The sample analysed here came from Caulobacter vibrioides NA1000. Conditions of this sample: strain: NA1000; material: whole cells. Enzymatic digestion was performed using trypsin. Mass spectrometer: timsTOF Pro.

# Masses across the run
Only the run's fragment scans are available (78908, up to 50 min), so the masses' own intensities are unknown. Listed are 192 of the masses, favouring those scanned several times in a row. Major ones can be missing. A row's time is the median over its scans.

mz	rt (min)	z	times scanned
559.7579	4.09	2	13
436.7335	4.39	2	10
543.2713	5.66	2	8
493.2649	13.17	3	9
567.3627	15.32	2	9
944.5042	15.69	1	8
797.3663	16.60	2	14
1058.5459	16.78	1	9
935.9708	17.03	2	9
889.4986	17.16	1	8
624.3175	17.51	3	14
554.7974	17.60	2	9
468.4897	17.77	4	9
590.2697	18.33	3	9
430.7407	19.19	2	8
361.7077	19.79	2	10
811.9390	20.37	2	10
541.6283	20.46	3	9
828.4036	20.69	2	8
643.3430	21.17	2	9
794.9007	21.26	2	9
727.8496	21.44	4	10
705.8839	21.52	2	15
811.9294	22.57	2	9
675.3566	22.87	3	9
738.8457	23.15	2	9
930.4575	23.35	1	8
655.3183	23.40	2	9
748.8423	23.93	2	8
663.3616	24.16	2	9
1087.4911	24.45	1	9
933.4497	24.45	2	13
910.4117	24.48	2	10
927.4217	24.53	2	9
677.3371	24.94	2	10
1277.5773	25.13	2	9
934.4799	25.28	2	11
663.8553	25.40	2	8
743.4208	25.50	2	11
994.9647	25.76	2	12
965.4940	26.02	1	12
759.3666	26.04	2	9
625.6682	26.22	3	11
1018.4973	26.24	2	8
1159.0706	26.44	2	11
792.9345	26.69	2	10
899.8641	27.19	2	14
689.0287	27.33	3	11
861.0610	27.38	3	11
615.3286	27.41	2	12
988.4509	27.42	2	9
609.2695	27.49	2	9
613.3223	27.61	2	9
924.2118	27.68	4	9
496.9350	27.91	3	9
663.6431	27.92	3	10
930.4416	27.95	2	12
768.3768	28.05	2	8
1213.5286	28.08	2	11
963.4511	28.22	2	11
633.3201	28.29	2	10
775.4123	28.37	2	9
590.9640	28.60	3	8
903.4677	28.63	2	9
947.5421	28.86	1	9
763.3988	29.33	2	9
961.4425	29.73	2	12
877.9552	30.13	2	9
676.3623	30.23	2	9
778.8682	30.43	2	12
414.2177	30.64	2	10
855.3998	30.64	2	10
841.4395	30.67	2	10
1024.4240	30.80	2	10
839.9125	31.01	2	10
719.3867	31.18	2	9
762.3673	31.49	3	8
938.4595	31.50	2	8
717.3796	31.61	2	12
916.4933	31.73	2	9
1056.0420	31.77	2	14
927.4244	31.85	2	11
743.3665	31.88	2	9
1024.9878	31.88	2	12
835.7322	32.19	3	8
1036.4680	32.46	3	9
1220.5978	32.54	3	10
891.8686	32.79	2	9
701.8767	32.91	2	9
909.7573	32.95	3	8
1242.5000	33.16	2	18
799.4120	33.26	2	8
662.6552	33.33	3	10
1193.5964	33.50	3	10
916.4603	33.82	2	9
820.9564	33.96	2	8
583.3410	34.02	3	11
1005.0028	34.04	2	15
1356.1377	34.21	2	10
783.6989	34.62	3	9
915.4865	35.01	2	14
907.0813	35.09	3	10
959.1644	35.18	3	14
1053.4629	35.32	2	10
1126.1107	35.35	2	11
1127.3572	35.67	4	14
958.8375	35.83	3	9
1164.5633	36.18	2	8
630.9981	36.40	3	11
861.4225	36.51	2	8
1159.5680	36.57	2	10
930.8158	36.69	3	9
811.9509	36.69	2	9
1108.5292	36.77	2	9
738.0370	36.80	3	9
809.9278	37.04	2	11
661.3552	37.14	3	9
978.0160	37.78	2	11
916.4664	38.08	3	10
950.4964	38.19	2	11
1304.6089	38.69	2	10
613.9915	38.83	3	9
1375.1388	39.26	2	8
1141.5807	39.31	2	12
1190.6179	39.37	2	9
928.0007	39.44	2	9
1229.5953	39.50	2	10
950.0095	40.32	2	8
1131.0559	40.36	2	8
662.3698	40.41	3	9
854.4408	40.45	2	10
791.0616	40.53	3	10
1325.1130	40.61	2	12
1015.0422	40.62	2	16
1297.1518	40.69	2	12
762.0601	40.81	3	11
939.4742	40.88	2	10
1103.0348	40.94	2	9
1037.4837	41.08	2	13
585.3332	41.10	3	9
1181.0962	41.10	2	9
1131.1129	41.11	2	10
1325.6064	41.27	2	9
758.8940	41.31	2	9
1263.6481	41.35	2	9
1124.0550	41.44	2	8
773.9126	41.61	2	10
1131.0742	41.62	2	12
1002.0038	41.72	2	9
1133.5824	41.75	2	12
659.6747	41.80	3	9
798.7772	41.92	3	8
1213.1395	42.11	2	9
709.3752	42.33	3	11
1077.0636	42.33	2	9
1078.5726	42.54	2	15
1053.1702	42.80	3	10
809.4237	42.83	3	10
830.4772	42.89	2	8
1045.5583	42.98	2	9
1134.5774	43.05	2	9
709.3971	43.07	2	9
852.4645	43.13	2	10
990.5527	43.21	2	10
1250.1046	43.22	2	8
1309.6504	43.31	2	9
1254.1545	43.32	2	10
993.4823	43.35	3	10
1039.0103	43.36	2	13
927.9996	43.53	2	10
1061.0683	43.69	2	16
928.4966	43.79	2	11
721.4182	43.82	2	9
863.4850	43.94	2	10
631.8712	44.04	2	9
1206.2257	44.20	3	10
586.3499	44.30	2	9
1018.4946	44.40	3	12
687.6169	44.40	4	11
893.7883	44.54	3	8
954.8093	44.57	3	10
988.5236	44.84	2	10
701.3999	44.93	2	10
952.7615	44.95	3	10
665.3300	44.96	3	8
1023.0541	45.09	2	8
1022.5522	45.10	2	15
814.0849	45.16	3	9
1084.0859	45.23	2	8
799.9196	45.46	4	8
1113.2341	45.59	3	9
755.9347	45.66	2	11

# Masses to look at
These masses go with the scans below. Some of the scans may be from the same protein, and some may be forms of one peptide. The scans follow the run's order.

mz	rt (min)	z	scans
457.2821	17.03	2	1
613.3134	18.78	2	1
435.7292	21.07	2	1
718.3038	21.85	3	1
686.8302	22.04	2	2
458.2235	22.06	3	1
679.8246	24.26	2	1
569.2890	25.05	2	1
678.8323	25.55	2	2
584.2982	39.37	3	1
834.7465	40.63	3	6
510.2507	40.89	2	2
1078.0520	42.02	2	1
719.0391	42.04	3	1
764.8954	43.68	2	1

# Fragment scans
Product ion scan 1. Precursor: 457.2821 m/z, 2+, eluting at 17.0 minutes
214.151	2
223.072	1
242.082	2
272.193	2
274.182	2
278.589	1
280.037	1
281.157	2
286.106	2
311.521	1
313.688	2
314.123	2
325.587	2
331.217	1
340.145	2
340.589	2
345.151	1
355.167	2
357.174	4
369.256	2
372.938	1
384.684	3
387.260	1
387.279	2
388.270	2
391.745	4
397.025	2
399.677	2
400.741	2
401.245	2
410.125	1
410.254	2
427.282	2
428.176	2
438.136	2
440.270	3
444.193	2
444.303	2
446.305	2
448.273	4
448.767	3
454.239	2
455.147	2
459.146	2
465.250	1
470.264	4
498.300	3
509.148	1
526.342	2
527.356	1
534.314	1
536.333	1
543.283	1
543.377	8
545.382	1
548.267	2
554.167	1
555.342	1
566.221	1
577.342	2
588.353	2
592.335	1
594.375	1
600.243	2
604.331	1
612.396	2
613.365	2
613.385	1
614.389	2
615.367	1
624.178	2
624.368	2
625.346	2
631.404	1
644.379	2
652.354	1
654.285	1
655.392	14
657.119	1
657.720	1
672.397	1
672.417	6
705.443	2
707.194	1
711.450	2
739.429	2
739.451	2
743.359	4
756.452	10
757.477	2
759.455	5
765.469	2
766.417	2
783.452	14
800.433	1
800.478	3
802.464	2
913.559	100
What each peak is: y2 = 331.217, y3 = 444.303, y4 = 543.377, y4^2 = 272.193, y5 = 672.417, y6 = 800.478, y6^2 = 400.741, b4 = 470.264, b6 = 739.451, y3-NH3 = 427.282, y4-NH3 = 526.342, y5-NH3 = 655.392, y6-NH3 = 783.452, y6-H2O^2 = 391.745, a2 = 214.151, a6 = 711.450, precursor-H2O^2 = 448.273, precursor-NH3^2 = 448.767, precursor = 913.559, y6^2 iso1 = 401.245
Interpretation: IQEVIRR
Confidence: 98%
From: Ribonuclease E (rne, A0A0H3CAR6)

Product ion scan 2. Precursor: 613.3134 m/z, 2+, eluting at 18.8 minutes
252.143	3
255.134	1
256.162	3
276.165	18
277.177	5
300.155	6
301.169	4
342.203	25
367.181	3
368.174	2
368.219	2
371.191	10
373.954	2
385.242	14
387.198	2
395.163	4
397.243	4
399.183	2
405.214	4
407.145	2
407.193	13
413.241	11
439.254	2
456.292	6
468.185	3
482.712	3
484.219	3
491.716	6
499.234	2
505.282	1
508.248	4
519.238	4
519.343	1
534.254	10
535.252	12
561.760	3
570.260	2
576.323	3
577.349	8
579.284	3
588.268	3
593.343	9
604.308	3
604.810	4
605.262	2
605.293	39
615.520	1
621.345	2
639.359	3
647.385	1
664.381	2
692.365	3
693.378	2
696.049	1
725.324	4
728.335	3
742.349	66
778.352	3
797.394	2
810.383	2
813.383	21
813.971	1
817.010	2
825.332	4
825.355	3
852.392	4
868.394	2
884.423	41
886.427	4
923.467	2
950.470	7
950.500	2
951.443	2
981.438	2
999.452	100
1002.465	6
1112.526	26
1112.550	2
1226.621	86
What each peak is: y2 = 276.165, y3 = 405.214, y4 = 534.254, y5 = 605.293, y6 = 742.349, y7 = 813.383, y7^2 = 407.193, y8 = 884.423, y9 = 999.452, y10 = 1112.526, b3 = 342.203, b4 = 413.241, b6 = 621.345, b7 = 692.365, b9 = 950.470, y3-H2O = 387.198, y5-NH3 = 588.268, y6-NH3 = 725.324, y9-H2O = 981.438, y9-NH3^2 = 491.716, a6 = 593.343, a7 = 664.381, precursor-H2O^2 = 604.308, precursor-NH3^2 = 604.810, IDA internal = 300.155, IDAA internal = 371.191
Interpretation: LIDAAHAEETR
Confidence: 99%
From: Ribonuclease E (rne, A0A0H3CAR6)

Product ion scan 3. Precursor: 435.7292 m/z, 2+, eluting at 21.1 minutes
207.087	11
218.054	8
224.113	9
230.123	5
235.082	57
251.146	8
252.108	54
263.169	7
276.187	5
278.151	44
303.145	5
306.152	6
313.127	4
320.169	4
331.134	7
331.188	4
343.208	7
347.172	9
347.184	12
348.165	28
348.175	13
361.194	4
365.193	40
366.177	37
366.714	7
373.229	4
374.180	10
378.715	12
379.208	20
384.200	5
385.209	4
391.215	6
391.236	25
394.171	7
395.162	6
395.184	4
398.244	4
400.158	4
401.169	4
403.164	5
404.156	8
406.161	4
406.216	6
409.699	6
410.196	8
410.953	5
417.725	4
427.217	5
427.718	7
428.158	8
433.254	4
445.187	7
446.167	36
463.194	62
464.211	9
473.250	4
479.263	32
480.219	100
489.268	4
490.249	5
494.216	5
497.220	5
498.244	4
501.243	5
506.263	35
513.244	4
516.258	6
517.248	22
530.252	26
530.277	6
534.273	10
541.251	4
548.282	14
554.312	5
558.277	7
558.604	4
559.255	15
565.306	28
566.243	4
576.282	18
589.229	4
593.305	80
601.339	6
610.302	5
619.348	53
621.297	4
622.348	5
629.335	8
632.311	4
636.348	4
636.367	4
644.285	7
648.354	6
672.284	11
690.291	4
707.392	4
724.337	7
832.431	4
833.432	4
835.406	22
What each peak is: y2 = 278.151, y3 = 391.236, y4 = 506.263, y5 = 619.348, b2 = 252.108, b3 = 365.193, b4 = 480.219, b5 = 593.305, b6 = 724.337, y3-H2O = 373.229, y5-H2O = 601.339, b2-NH3 = 235.082, b3-H2O = 347.184, b3-NH3 = 348.165, b4-NH3 = 463.194, b5-NH3 = 576.282, a2 = 224.113, a5 = 565.306, precursor-NH3^2 = 427.217, HLD internal = 366.177, HLDI internal = 479.263
Interpretation: NHLDIMK
Confidence: 99%
From: DadA-related amino acid oxidase (CCNA_02414, A0A0H3C908)

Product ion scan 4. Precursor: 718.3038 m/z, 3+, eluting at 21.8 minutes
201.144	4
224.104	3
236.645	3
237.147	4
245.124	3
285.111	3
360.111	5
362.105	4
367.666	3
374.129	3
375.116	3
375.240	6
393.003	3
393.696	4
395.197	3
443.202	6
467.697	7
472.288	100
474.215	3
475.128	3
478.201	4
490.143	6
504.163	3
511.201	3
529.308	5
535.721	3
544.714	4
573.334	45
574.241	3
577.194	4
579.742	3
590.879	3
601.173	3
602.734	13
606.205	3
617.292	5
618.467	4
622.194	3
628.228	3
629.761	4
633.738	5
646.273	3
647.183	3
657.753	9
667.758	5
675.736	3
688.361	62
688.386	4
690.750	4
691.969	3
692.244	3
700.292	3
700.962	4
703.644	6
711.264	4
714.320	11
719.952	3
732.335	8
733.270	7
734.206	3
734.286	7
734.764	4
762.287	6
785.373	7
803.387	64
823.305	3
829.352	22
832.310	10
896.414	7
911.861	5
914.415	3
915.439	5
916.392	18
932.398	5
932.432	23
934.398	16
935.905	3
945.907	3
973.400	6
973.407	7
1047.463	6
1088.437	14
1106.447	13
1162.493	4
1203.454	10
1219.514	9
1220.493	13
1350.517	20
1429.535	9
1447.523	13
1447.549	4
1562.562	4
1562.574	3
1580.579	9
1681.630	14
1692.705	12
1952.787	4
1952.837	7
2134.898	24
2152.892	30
What each peak is: y3 = 375.240, y4 = 472.288, y4^2 = 236.645, y5 = 573.334, y6 = 688.361, y7 = 803.387, y8 = 932.432, y9 = 1047.463, y10 = 1162.493, y11 = 1219.514, y15 = 1692.705, y17 = 1952.837, b6 = 732.335, b8 = 934.398, b8^2 = 467.697, b10 = 1106.447, b12 = 1350.517, b13^2 = 733.270, b14 = 1580.579, b15 = 1681.630, y2-NH3 = 245.124, y7-H2O = 785.373, y8-H2O = 914.415, y16-NH3^2 = 911.861, b4-H2O = 443.202, b6-H2O = 714.320, b7-H2O = 829.352, b8-H2O = 916.392, b9-H2O = 973.407, b10-H2O = 1088.437, b10-H2O^2 = 544.714, b11-H2O = 1203.454, b11-NH3^2 = 602.734, b13-H2O = 1447.523, b14-H2O = 1562.562, b15-H2O^2 = 832.310, precursor = 2152.892, DDSG internal = 375.116
Interpretation: EALM(+15.99)RDDSGDDEDDTPISR
Confidence: 99%
From: Ribonuclease E (rne, A0A0H3CAR6)

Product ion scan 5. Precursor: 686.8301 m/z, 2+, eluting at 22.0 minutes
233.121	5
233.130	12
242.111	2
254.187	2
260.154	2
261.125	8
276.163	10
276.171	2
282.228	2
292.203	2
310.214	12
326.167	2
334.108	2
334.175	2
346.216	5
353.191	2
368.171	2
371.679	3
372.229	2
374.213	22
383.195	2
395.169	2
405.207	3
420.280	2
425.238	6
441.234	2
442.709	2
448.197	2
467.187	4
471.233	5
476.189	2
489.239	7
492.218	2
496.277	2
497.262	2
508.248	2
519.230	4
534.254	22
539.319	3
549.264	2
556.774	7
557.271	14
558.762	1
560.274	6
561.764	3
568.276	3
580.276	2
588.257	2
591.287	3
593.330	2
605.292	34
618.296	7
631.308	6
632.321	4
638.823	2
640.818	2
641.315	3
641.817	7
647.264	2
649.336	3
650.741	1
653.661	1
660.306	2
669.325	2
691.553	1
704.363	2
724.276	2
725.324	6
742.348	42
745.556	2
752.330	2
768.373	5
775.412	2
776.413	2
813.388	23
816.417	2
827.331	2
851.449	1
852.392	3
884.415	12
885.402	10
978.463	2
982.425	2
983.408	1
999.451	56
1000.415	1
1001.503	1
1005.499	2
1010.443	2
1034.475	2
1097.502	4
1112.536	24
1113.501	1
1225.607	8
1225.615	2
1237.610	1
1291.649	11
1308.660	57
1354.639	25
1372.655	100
Relative to scan 2, the neutral mass is about 147.03 Da heavier. Shared peaks include scan 2's y3, y4, y5, y6, y7, y8, y9 and y10. Shifted by that mass: that scan's b3 to 489.239 (b4 here), b4 to 560.274 (b5 here), b6 to 768.373 (b7 here), b9 to 1097.502 (b10 here).
What each peak is: y2 = 276.163, y3 = 405.207, y4 = 534.254, y5 = 605.292, y6 = 742.348, y6^2 = 371.679, y7 = 813.388, y8 = 884.415, y8^2 = 442.709, y9 = 999.451, y10 = 1112.536, y10^2 = 556.774, y11 = 1225.615, b2 = 261.125, b3 = 374.213, b4 = 489.239, b5 = 560.274, b6 = 631.308, b7 = 768.373, b10 = 1097.502, y5-NH3 = 588.257, y6-NH3 = 725.324, y9-NH3 = 982.425, b3-CH4SO = 310.214, b4-CH4SO = 425.238, b4-H2O = 471.233, b5-CH4SO = 496.277, b8-CH4SO = 775.412, a2 = 233.130, a3 = 346.216, precursor = 1372.655, DAAH internal = 395.169, HAEE internal = 467.187
Interpretation: M(+15.99)LIDAAHAEETR
Confidence: 99%
From: Ribonuclease E (rne, A0A0H3CAR6)

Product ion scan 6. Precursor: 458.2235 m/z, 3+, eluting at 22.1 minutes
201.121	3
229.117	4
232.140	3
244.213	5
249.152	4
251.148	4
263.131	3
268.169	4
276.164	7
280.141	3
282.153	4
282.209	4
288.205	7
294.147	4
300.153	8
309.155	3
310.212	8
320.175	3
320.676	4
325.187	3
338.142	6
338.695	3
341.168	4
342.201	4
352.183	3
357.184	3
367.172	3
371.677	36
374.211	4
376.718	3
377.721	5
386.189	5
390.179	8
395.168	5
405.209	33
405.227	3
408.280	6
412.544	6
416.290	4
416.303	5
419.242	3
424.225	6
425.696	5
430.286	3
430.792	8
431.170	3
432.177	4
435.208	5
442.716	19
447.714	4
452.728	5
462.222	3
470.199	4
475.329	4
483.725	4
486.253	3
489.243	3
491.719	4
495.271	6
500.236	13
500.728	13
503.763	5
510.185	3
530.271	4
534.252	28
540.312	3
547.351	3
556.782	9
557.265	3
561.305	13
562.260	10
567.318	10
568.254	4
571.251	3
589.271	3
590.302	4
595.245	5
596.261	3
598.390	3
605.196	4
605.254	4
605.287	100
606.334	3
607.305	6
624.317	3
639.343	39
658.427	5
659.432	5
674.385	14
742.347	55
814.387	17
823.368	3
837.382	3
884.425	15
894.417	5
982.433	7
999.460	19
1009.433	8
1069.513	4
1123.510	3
The same neutral mass as scan 5, at another charge and at about the same time. The peaks in common include scan 5's y3, y4, y5, y6, y6^2, y8, y8^2 and y9.
What each peak is: y2 = 276.164, y3 = 405.209, y4 = 534.252, y5 = 605.287, y6 = 742.347, y6^2 = 371.677, y8 = 884.425, y8^2 = 442.716, y9 = 999.460, y9^2 = 500.236, b3 = 374.211, b4 = 489.243, y5-H2O^2 = 294.147, y9-NH3 = 982.433, y9-NH3^2 = 491.719, b3-CH4SO = 310.212, b6-CH4SO = 567.318, ID internal = 229.117, AAH internal = 280.141, IDA internal = 300.153, LID internal = 342.201, DAAH internal = 395.168
Interpretation: M(+15.99)LIDAAHAEETR
Confidence: 99%
From: Ribonuclease E (rne, A0A0H3CAR6)

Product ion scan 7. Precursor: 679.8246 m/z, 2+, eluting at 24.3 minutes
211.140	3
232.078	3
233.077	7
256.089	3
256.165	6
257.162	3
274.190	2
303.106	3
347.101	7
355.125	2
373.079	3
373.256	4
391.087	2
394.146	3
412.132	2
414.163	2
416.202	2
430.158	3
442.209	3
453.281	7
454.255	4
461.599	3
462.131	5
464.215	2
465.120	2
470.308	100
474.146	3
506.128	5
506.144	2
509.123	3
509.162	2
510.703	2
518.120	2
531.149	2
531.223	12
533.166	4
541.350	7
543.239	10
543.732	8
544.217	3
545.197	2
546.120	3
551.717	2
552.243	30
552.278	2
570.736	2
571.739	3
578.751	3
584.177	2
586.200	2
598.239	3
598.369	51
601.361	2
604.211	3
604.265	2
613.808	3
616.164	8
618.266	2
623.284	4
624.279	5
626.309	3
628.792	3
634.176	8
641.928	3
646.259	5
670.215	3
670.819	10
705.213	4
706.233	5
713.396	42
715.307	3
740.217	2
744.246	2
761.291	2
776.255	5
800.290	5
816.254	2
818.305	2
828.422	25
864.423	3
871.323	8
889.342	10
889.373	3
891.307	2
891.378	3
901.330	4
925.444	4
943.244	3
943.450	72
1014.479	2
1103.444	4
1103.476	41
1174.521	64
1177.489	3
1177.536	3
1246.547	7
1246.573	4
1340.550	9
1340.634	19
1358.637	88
What each peak is: y2 = 274.190, y3 = 373.256, y4 = 470.308, y5 = 541.350, y6 = 598.369, y7 = 713.396, y8 = 828.422, y9 = 943.450, y10 = 1103.476, y10^2 = 552.243, y11 = 1174.521, y12^2 = 623.284, b3 = 256.165, b4 = 416.202, b5 = 531.223, b6 = 646.259, b7 = 761.291, b8 = 818.305, b9 = 889.342, y2-NH3 = 257.162, y4-NH3 = 453.281, y9-H2O = 925.444, y10-H2O^2 = 543.239, y10-NH3^2 = 543.732, y11-H2O^2 = 578.751, b8-H2O = 800.290, b9-H2O = 871.323, precursor-H2O^2 = 670.819, precursor = 1358.637, AC(+57.02) internal = 232.078, AC(+57.02)D internal = 347.101, AC(+57.02)DD internal = 462.131
Interpretation: LAAC(+57.02)DDDGAPVVR
Confidence: 99%
From: DadA-related amino acid oxidase (CCNA_02414, A0A0H3C908)

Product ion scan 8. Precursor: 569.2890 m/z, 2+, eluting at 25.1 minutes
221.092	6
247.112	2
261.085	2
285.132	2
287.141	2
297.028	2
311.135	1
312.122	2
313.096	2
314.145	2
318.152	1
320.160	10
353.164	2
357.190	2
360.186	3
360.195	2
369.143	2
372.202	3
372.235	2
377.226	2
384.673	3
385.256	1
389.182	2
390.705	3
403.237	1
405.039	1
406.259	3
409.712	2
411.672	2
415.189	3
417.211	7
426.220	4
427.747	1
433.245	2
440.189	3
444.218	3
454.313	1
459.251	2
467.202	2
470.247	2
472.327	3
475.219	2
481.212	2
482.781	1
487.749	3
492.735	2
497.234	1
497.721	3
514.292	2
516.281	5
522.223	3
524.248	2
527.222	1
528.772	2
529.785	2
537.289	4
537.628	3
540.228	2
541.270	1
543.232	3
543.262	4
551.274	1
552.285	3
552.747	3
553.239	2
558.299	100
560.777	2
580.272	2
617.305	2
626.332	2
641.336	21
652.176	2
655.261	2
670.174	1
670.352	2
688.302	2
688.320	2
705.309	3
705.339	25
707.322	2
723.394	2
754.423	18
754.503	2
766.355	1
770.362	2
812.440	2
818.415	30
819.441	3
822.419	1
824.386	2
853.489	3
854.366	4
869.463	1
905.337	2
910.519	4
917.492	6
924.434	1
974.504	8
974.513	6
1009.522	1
What each peak is: y5 = 558.299, y6 = 705.339, y6^2 = 353.164, y7 = 818.415, y7^2 = 409.712, y8 = 917.492, y8^2 = 459.251, y9 = 974.513, y9^2 = 487.749, b2 = 221.092, b3 = 320.160, b4 = 433.245, b5 = 580.272, y4-NH3 = 444.218, y5-NH3 = 541.270, y6-CH4SO = 641.336, y6-NH3 = 688.302, y7-CH4SO = 754.423, y8-CH4SO = 853.489, b5-CH4SO = 516.281, a5 = 552.285, precursor-CH4SO^2 = 537.289, precursor-NH3^2 = 560.777, VLM(+15.99) internal = 360.195
Interpretation: YGVLM(+15.99)PNTAR
Confidence: 99%
From: Ribonuclease E (rne, A0A0H3CAR6)

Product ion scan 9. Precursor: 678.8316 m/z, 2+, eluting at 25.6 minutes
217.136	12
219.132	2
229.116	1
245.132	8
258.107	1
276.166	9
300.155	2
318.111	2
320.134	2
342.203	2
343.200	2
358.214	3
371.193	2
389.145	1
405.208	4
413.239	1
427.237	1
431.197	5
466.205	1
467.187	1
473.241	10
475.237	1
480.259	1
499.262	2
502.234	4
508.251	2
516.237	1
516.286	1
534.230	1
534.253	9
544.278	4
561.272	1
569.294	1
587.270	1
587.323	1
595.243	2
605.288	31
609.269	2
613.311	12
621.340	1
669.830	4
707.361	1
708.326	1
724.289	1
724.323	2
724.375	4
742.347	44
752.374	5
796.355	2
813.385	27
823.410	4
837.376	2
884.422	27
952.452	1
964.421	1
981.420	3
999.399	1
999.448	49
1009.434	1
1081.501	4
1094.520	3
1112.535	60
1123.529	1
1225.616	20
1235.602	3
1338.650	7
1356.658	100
Relative to scan 5, this peptide measures about 16.00 Da lighter. Recurring here: that scan's y4, y5, y6, y7, y8, y9, y10 and y11. Shifted by that mass: that scan's b2 to 245.132, b3 to 358.214, b4 to 473.241, b5 to 544.278, b7 to 752.374.
What each peak is: y2 = 276.166, y3 = 405.208, y4 = 534.253, y5 = 605.288, y6 = 742.347, y7 = 813.385, y8 = 884.422, y9 = 999.448, y10 = 1112.535, y11 = 1225.616, y11^2 = 613.311, b2 = 245.132, b3 = 358.214, b4 = 473.241, b5 = 544.278, b7 = 752.374, b8 = 823.410, b9 = 952.452, b10 = 1081.501, y4-H2O = 516.237, y5-H2O = 587.270, y7-NH3 = 796.355, y10-H2O = 1094.520, a2 = 217.136, a5 = 516.286, precursor-H2O^2 = 669.830, precursor = 1356.658, ID internal = 229.116, DAA internal = 258.107, IDA internal = 300.155, LID internal = 342.203, IDAA internal = 371.193, LIDA internal = 413.239, HAEE internal = 467.187
Interpretation: MLIDAAHAEETR
Confidence: 99%
From: Ribonuclease E (rne, A0A0H3CAR6)

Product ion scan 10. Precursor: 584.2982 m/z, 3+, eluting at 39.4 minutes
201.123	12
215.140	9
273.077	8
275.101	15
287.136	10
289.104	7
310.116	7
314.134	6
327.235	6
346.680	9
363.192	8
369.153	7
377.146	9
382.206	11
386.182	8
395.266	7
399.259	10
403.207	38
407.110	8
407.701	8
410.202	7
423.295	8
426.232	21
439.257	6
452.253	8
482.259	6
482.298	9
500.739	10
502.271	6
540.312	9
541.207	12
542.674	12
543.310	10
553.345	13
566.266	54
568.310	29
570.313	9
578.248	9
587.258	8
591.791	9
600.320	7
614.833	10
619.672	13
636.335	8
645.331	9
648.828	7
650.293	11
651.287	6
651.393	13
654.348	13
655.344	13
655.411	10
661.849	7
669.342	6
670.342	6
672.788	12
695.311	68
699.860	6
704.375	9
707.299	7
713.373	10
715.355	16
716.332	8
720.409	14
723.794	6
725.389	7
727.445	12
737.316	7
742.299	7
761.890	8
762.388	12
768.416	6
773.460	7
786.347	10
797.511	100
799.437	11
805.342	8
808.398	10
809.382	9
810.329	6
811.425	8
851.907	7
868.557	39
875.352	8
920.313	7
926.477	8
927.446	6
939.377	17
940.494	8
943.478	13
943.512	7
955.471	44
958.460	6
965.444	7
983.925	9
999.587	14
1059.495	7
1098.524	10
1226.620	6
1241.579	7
What each peak is: y4 = 403.207, y5 = 566.266, y6 = 695.311, y7 = 808.398, y8 = 955.471, y13^2 = 713.373, y14^2 = 761.890, b6 = 654.348, b7 = 725.389, b9 = 943.478, y4-NH3 = 386.182, b6-H2O = 636.335, b9-NH3 = 926.477, a2 = 201.123, EPS internal = 314.134, PSLQAA internal = 568.310, y14^2 iso1 = 762.388
Interpretation: VEPSLQAAFIEYGGNR
Confidence: 99%
From: Ribonuclease E (rne, A0A0H3CAR6)

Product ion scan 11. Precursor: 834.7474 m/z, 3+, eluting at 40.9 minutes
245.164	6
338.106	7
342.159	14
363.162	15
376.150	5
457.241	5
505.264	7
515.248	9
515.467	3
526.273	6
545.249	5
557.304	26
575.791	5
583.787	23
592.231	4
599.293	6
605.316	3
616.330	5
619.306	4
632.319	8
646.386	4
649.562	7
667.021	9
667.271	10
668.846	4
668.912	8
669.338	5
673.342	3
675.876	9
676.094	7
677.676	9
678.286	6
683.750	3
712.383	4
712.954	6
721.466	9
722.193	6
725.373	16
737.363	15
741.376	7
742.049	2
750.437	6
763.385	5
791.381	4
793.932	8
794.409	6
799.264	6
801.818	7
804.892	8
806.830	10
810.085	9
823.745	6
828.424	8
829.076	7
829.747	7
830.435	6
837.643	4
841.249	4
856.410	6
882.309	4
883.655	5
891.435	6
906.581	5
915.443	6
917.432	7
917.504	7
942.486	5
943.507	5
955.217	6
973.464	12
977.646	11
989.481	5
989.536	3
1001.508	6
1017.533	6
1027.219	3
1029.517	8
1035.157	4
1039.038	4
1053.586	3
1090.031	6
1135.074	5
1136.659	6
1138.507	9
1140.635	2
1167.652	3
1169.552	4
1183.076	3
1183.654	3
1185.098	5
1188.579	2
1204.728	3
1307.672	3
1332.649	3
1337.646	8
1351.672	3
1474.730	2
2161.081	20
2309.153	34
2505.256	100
What each peak is: y5 = 557.304, y12^2 = 737.363, y15^2 = 915.443, y18 = 2161.081, y20^2 = 1183.076, b3 = 342.159, b5 = 526.273, b6 = 673.342, b9 = 1029.517, b10^2 = 583.787, b11^2 = 632.319, b16^2 = 973.464, y8-H2O = 943.507, precursor-NH3^3 = 829.076, PDY internal = 376.150, PDYYQ internal = 667.271
Interpretation: HGFLAFNEIHPDYYQIPVADR
Confidence: 90%
From: Ribonuclease E (rne, A0A0H3CAR6)

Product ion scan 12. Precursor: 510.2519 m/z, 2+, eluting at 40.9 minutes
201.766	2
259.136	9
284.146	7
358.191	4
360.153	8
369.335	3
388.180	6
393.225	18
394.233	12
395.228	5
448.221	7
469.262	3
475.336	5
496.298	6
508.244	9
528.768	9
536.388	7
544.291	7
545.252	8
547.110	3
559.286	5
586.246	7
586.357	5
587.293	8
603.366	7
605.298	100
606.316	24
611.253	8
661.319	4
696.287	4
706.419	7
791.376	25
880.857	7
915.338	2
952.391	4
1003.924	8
What each peak is: y3 = 393.225, y4 = 508.244, y5 = 605.298, y6 = 791.376, y5-H2O = 587.293, PDF internal = 360.153
Interpretation: DLWPDFAR
Confidence: 99%
From: DadA-related amino acid oxidase (CCNA_02414, A0A0H3C908)

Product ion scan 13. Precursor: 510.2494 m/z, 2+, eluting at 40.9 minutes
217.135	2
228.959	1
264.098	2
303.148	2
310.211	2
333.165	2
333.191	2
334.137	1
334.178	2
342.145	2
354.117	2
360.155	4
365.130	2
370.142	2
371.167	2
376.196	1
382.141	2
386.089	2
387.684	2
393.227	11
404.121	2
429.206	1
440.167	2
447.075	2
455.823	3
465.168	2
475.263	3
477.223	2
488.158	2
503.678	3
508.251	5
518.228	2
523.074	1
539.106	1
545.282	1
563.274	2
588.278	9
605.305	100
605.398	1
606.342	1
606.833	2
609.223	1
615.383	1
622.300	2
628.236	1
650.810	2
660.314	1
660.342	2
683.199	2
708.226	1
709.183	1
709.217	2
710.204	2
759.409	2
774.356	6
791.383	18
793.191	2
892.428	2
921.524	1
The same precursor as scan 12 and at about the same time. Shared peaks include scan 12's y3, y4, y5 and y6.
What each peak is: y3 = 393.227, y4 = 508.251, y5 = 605.305, y6 = 791.383, y3-NH3 = 376.196, y5-NH3 = 588.278, y6-NH3^2 = 387.684, DFA internal = 334.137, PDF internal = 360.155
Interpretation: DLWPDFAR
Confidence: 99%
From: DadA-related amino acid oxidase (CCNA_02414, A0A0H3C908)

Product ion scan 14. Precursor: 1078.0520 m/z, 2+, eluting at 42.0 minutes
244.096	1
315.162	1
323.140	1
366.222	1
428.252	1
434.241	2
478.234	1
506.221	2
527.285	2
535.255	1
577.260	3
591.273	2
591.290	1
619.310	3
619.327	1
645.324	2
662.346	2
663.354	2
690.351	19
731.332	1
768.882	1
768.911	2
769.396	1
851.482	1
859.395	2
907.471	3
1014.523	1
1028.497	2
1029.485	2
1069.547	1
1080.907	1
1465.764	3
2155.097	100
What each peak is: y10 = 1028.497, y15 = 1465.764, y16^2 = 768.911, b3 = 244.096, b5 = 506.221, b6 = 619.310, b7 = 690.351, b11 = 1014.523, b8-H2O = 769.396, a5 = 478.234, precursor-NH3^2 = 1069.547, precursor = 2155.097
Interpretation: GEGVYLAPGAVLAVGATMEHGR
Confidence: 90%
From: DadA-related amino acid oxidase (CCNA_02414, A0A0H3C908)

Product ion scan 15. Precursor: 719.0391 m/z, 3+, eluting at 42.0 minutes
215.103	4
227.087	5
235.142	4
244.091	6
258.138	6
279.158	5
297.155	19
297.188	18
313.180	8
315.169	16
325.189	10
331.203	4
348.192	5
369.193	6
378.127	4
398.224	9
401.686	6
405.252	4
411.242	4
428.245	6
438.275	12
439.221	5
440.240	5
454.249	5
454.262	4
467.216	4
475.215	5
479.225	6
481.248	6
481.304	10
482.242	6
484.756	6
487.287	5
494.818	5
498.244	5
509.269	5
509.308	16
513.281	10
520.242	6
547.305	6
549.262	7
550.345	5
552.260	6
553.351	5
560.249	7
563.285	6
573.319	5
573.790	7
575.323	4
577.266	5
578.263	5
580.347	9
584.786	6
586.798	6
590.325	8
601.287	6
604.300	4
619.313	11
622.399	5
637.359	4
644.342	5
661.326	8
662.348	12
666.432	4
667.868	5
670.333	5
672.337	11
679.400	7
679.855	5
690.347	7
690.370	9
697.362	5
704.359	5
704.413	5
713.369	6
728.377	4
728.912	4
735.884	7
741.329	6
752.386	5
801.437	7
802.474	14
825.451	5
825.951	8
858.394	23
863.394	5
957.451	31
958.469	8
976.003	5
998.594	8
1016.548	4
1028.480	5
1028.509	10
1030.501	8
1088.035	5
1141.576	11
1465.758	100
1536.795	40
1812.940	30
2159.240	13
Same neutral mass as scan 14, at another charge and at about the same time. The peaks in common include that scan's b3, b6, b7, y10 and y15.
What each peak is: y3 = 369.193, y4 = 498.244, y8 = 858.394, y9 = 957.451, y9^2 = 479.225, y10 = 1028.480, y11 = 1141.576, y15 = 1465.758, y16 = 1536.795, y17^2 = 825.451, y18 = 1812.940, b3 = 244.091, b6 = 619.313, b7 = 690.347, y20-H2O^2 = 976.003, b6-H2O = 601.287, b7-H2O = 672.337, a7 = 662.348, precursor-NH3^3 = 713.369, APGA internal = 297.155, PGAV internal = 325.189, YLA internal = 348.192, PGAVLA internal = 509.308, y17^2 iso1 = 825.951
Interpretation: GEGVYLAPGAVLAVGATMEHGR
Confidence: 99%
From: DadA-related amino acid oxidase (CCNA_02414, A0A0H3C908)

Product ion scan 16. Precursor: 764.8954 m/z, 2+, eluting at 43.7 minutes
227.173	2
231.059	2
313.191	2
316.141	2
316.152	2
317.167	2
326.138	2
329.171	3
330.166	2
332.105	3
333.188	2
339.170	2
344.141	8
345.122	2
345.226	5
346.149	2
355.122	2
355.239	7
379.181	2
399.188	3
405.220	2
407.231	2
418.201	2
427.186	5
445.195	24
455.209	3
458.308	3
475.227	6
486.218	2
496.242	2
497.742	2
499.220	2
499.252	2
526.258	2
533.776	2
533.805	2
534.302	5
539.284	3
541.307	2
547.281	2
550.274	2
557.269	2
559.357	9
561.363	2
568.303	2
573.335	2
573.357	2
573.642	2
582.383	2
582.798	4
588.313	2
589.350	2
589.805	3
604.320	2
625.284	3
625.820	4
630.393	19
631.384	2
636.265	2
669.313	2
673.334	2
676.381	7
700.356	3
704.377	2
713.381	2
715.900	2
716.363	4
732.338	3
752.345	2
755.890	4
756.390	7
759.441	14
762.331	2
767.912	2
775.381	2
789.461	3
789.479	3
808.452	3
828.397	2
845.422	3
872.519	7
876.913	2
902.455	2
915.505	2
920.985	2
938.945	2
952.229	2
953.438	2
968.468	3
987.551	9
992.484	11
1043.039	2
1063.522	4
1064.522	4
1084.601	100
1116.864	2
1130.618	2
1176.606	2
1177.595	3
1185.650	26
What each peak is: y3 = 345.226, y4 = 458.308, y5 = 559.357, y6 = 630.393, y7 = 759.441, y8 = 872.519, y9 = 987.551, y10 = 1084.601, y11 = 1185.650, b2 = 231.059, b3 = 344.141, b4 = 445.195, y10-H2O^2 = 533.805, b3-H2O = 326.138, b4-H2O = 427.186, b7-H2O = 752.345, a3 = 316.152, precursor-H2O^2 = 755.890, precursor-NH3^2 = 756.390, DLT internal = 330.166
Interpretation: DDLTPDLEATLGLR
Confidence: 99%
From: DadA-related amino acid oxidase (CCNA_02414, A0A0H3C908)

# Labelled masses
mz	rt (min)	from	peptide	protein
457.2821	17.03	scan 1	IQEVIRR	rne
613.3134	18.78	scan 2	LIDAAHAEETR	rne
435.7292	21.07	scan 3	NHLDIMK	DadA-related amino acid oxidase (A0A0H3C908)
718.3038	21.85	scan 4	EALM(+15.99)RDDSGDDEDDTPISR	rne
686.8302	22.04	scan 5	M(+15.99)LIDAAHAEETR	rne
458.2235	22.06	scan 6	M(+15.99)LIDAAHAEETR	rne
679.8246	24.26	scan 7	LAAC(+57.02)DDDGAPVVR	DadA-related amino acid oxidase (A0A0H3C908)
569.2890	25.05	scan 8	YGVLM(+15.99)PNTAR	rne
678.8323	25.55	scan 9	MLIDAAHAEETR	rne
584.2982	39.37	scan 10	VEPSLQAAFIEYGGNR	rne
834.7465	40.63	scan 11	HGFLAFNEIHPDYYQIPVADR	rne
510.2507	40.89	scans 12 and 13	DLWPDFAR	DadA-related amino acid oxidase (A0A0H3C908)
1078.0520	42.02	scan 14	GEGVYLAPGAVLAVGATMEHGR	DadA-related amino acid oxidase (A0A0H3C908)
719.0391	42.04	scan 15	GEGVYLAPGAVLAVGATMEHGR	DadA-related amino acid oxidase (A0A0H3C908)
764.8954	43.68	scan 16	DDLTPDLEATLGLR	DadA-related amino acid oxidase (A0A0H3C908)

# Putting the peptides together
- Scans 1, 2, 4, 5, 6, 8, 9, 10 and 11: 7 peptides of Ribonuclease E (rne, A0A0H3CAR6). These scans cover residues 5-16, 50-105, 147-153 and 183-192 of its 898 residues.
- Scans 3, 7, 12, 13, 14, 15 and 16: 5 peptides of DadA-related amino acid oxidase (CCNA_02414, A0A0H3C908). These scans cover residues 66-72, 76-83 and 203-251 of its 338 residues.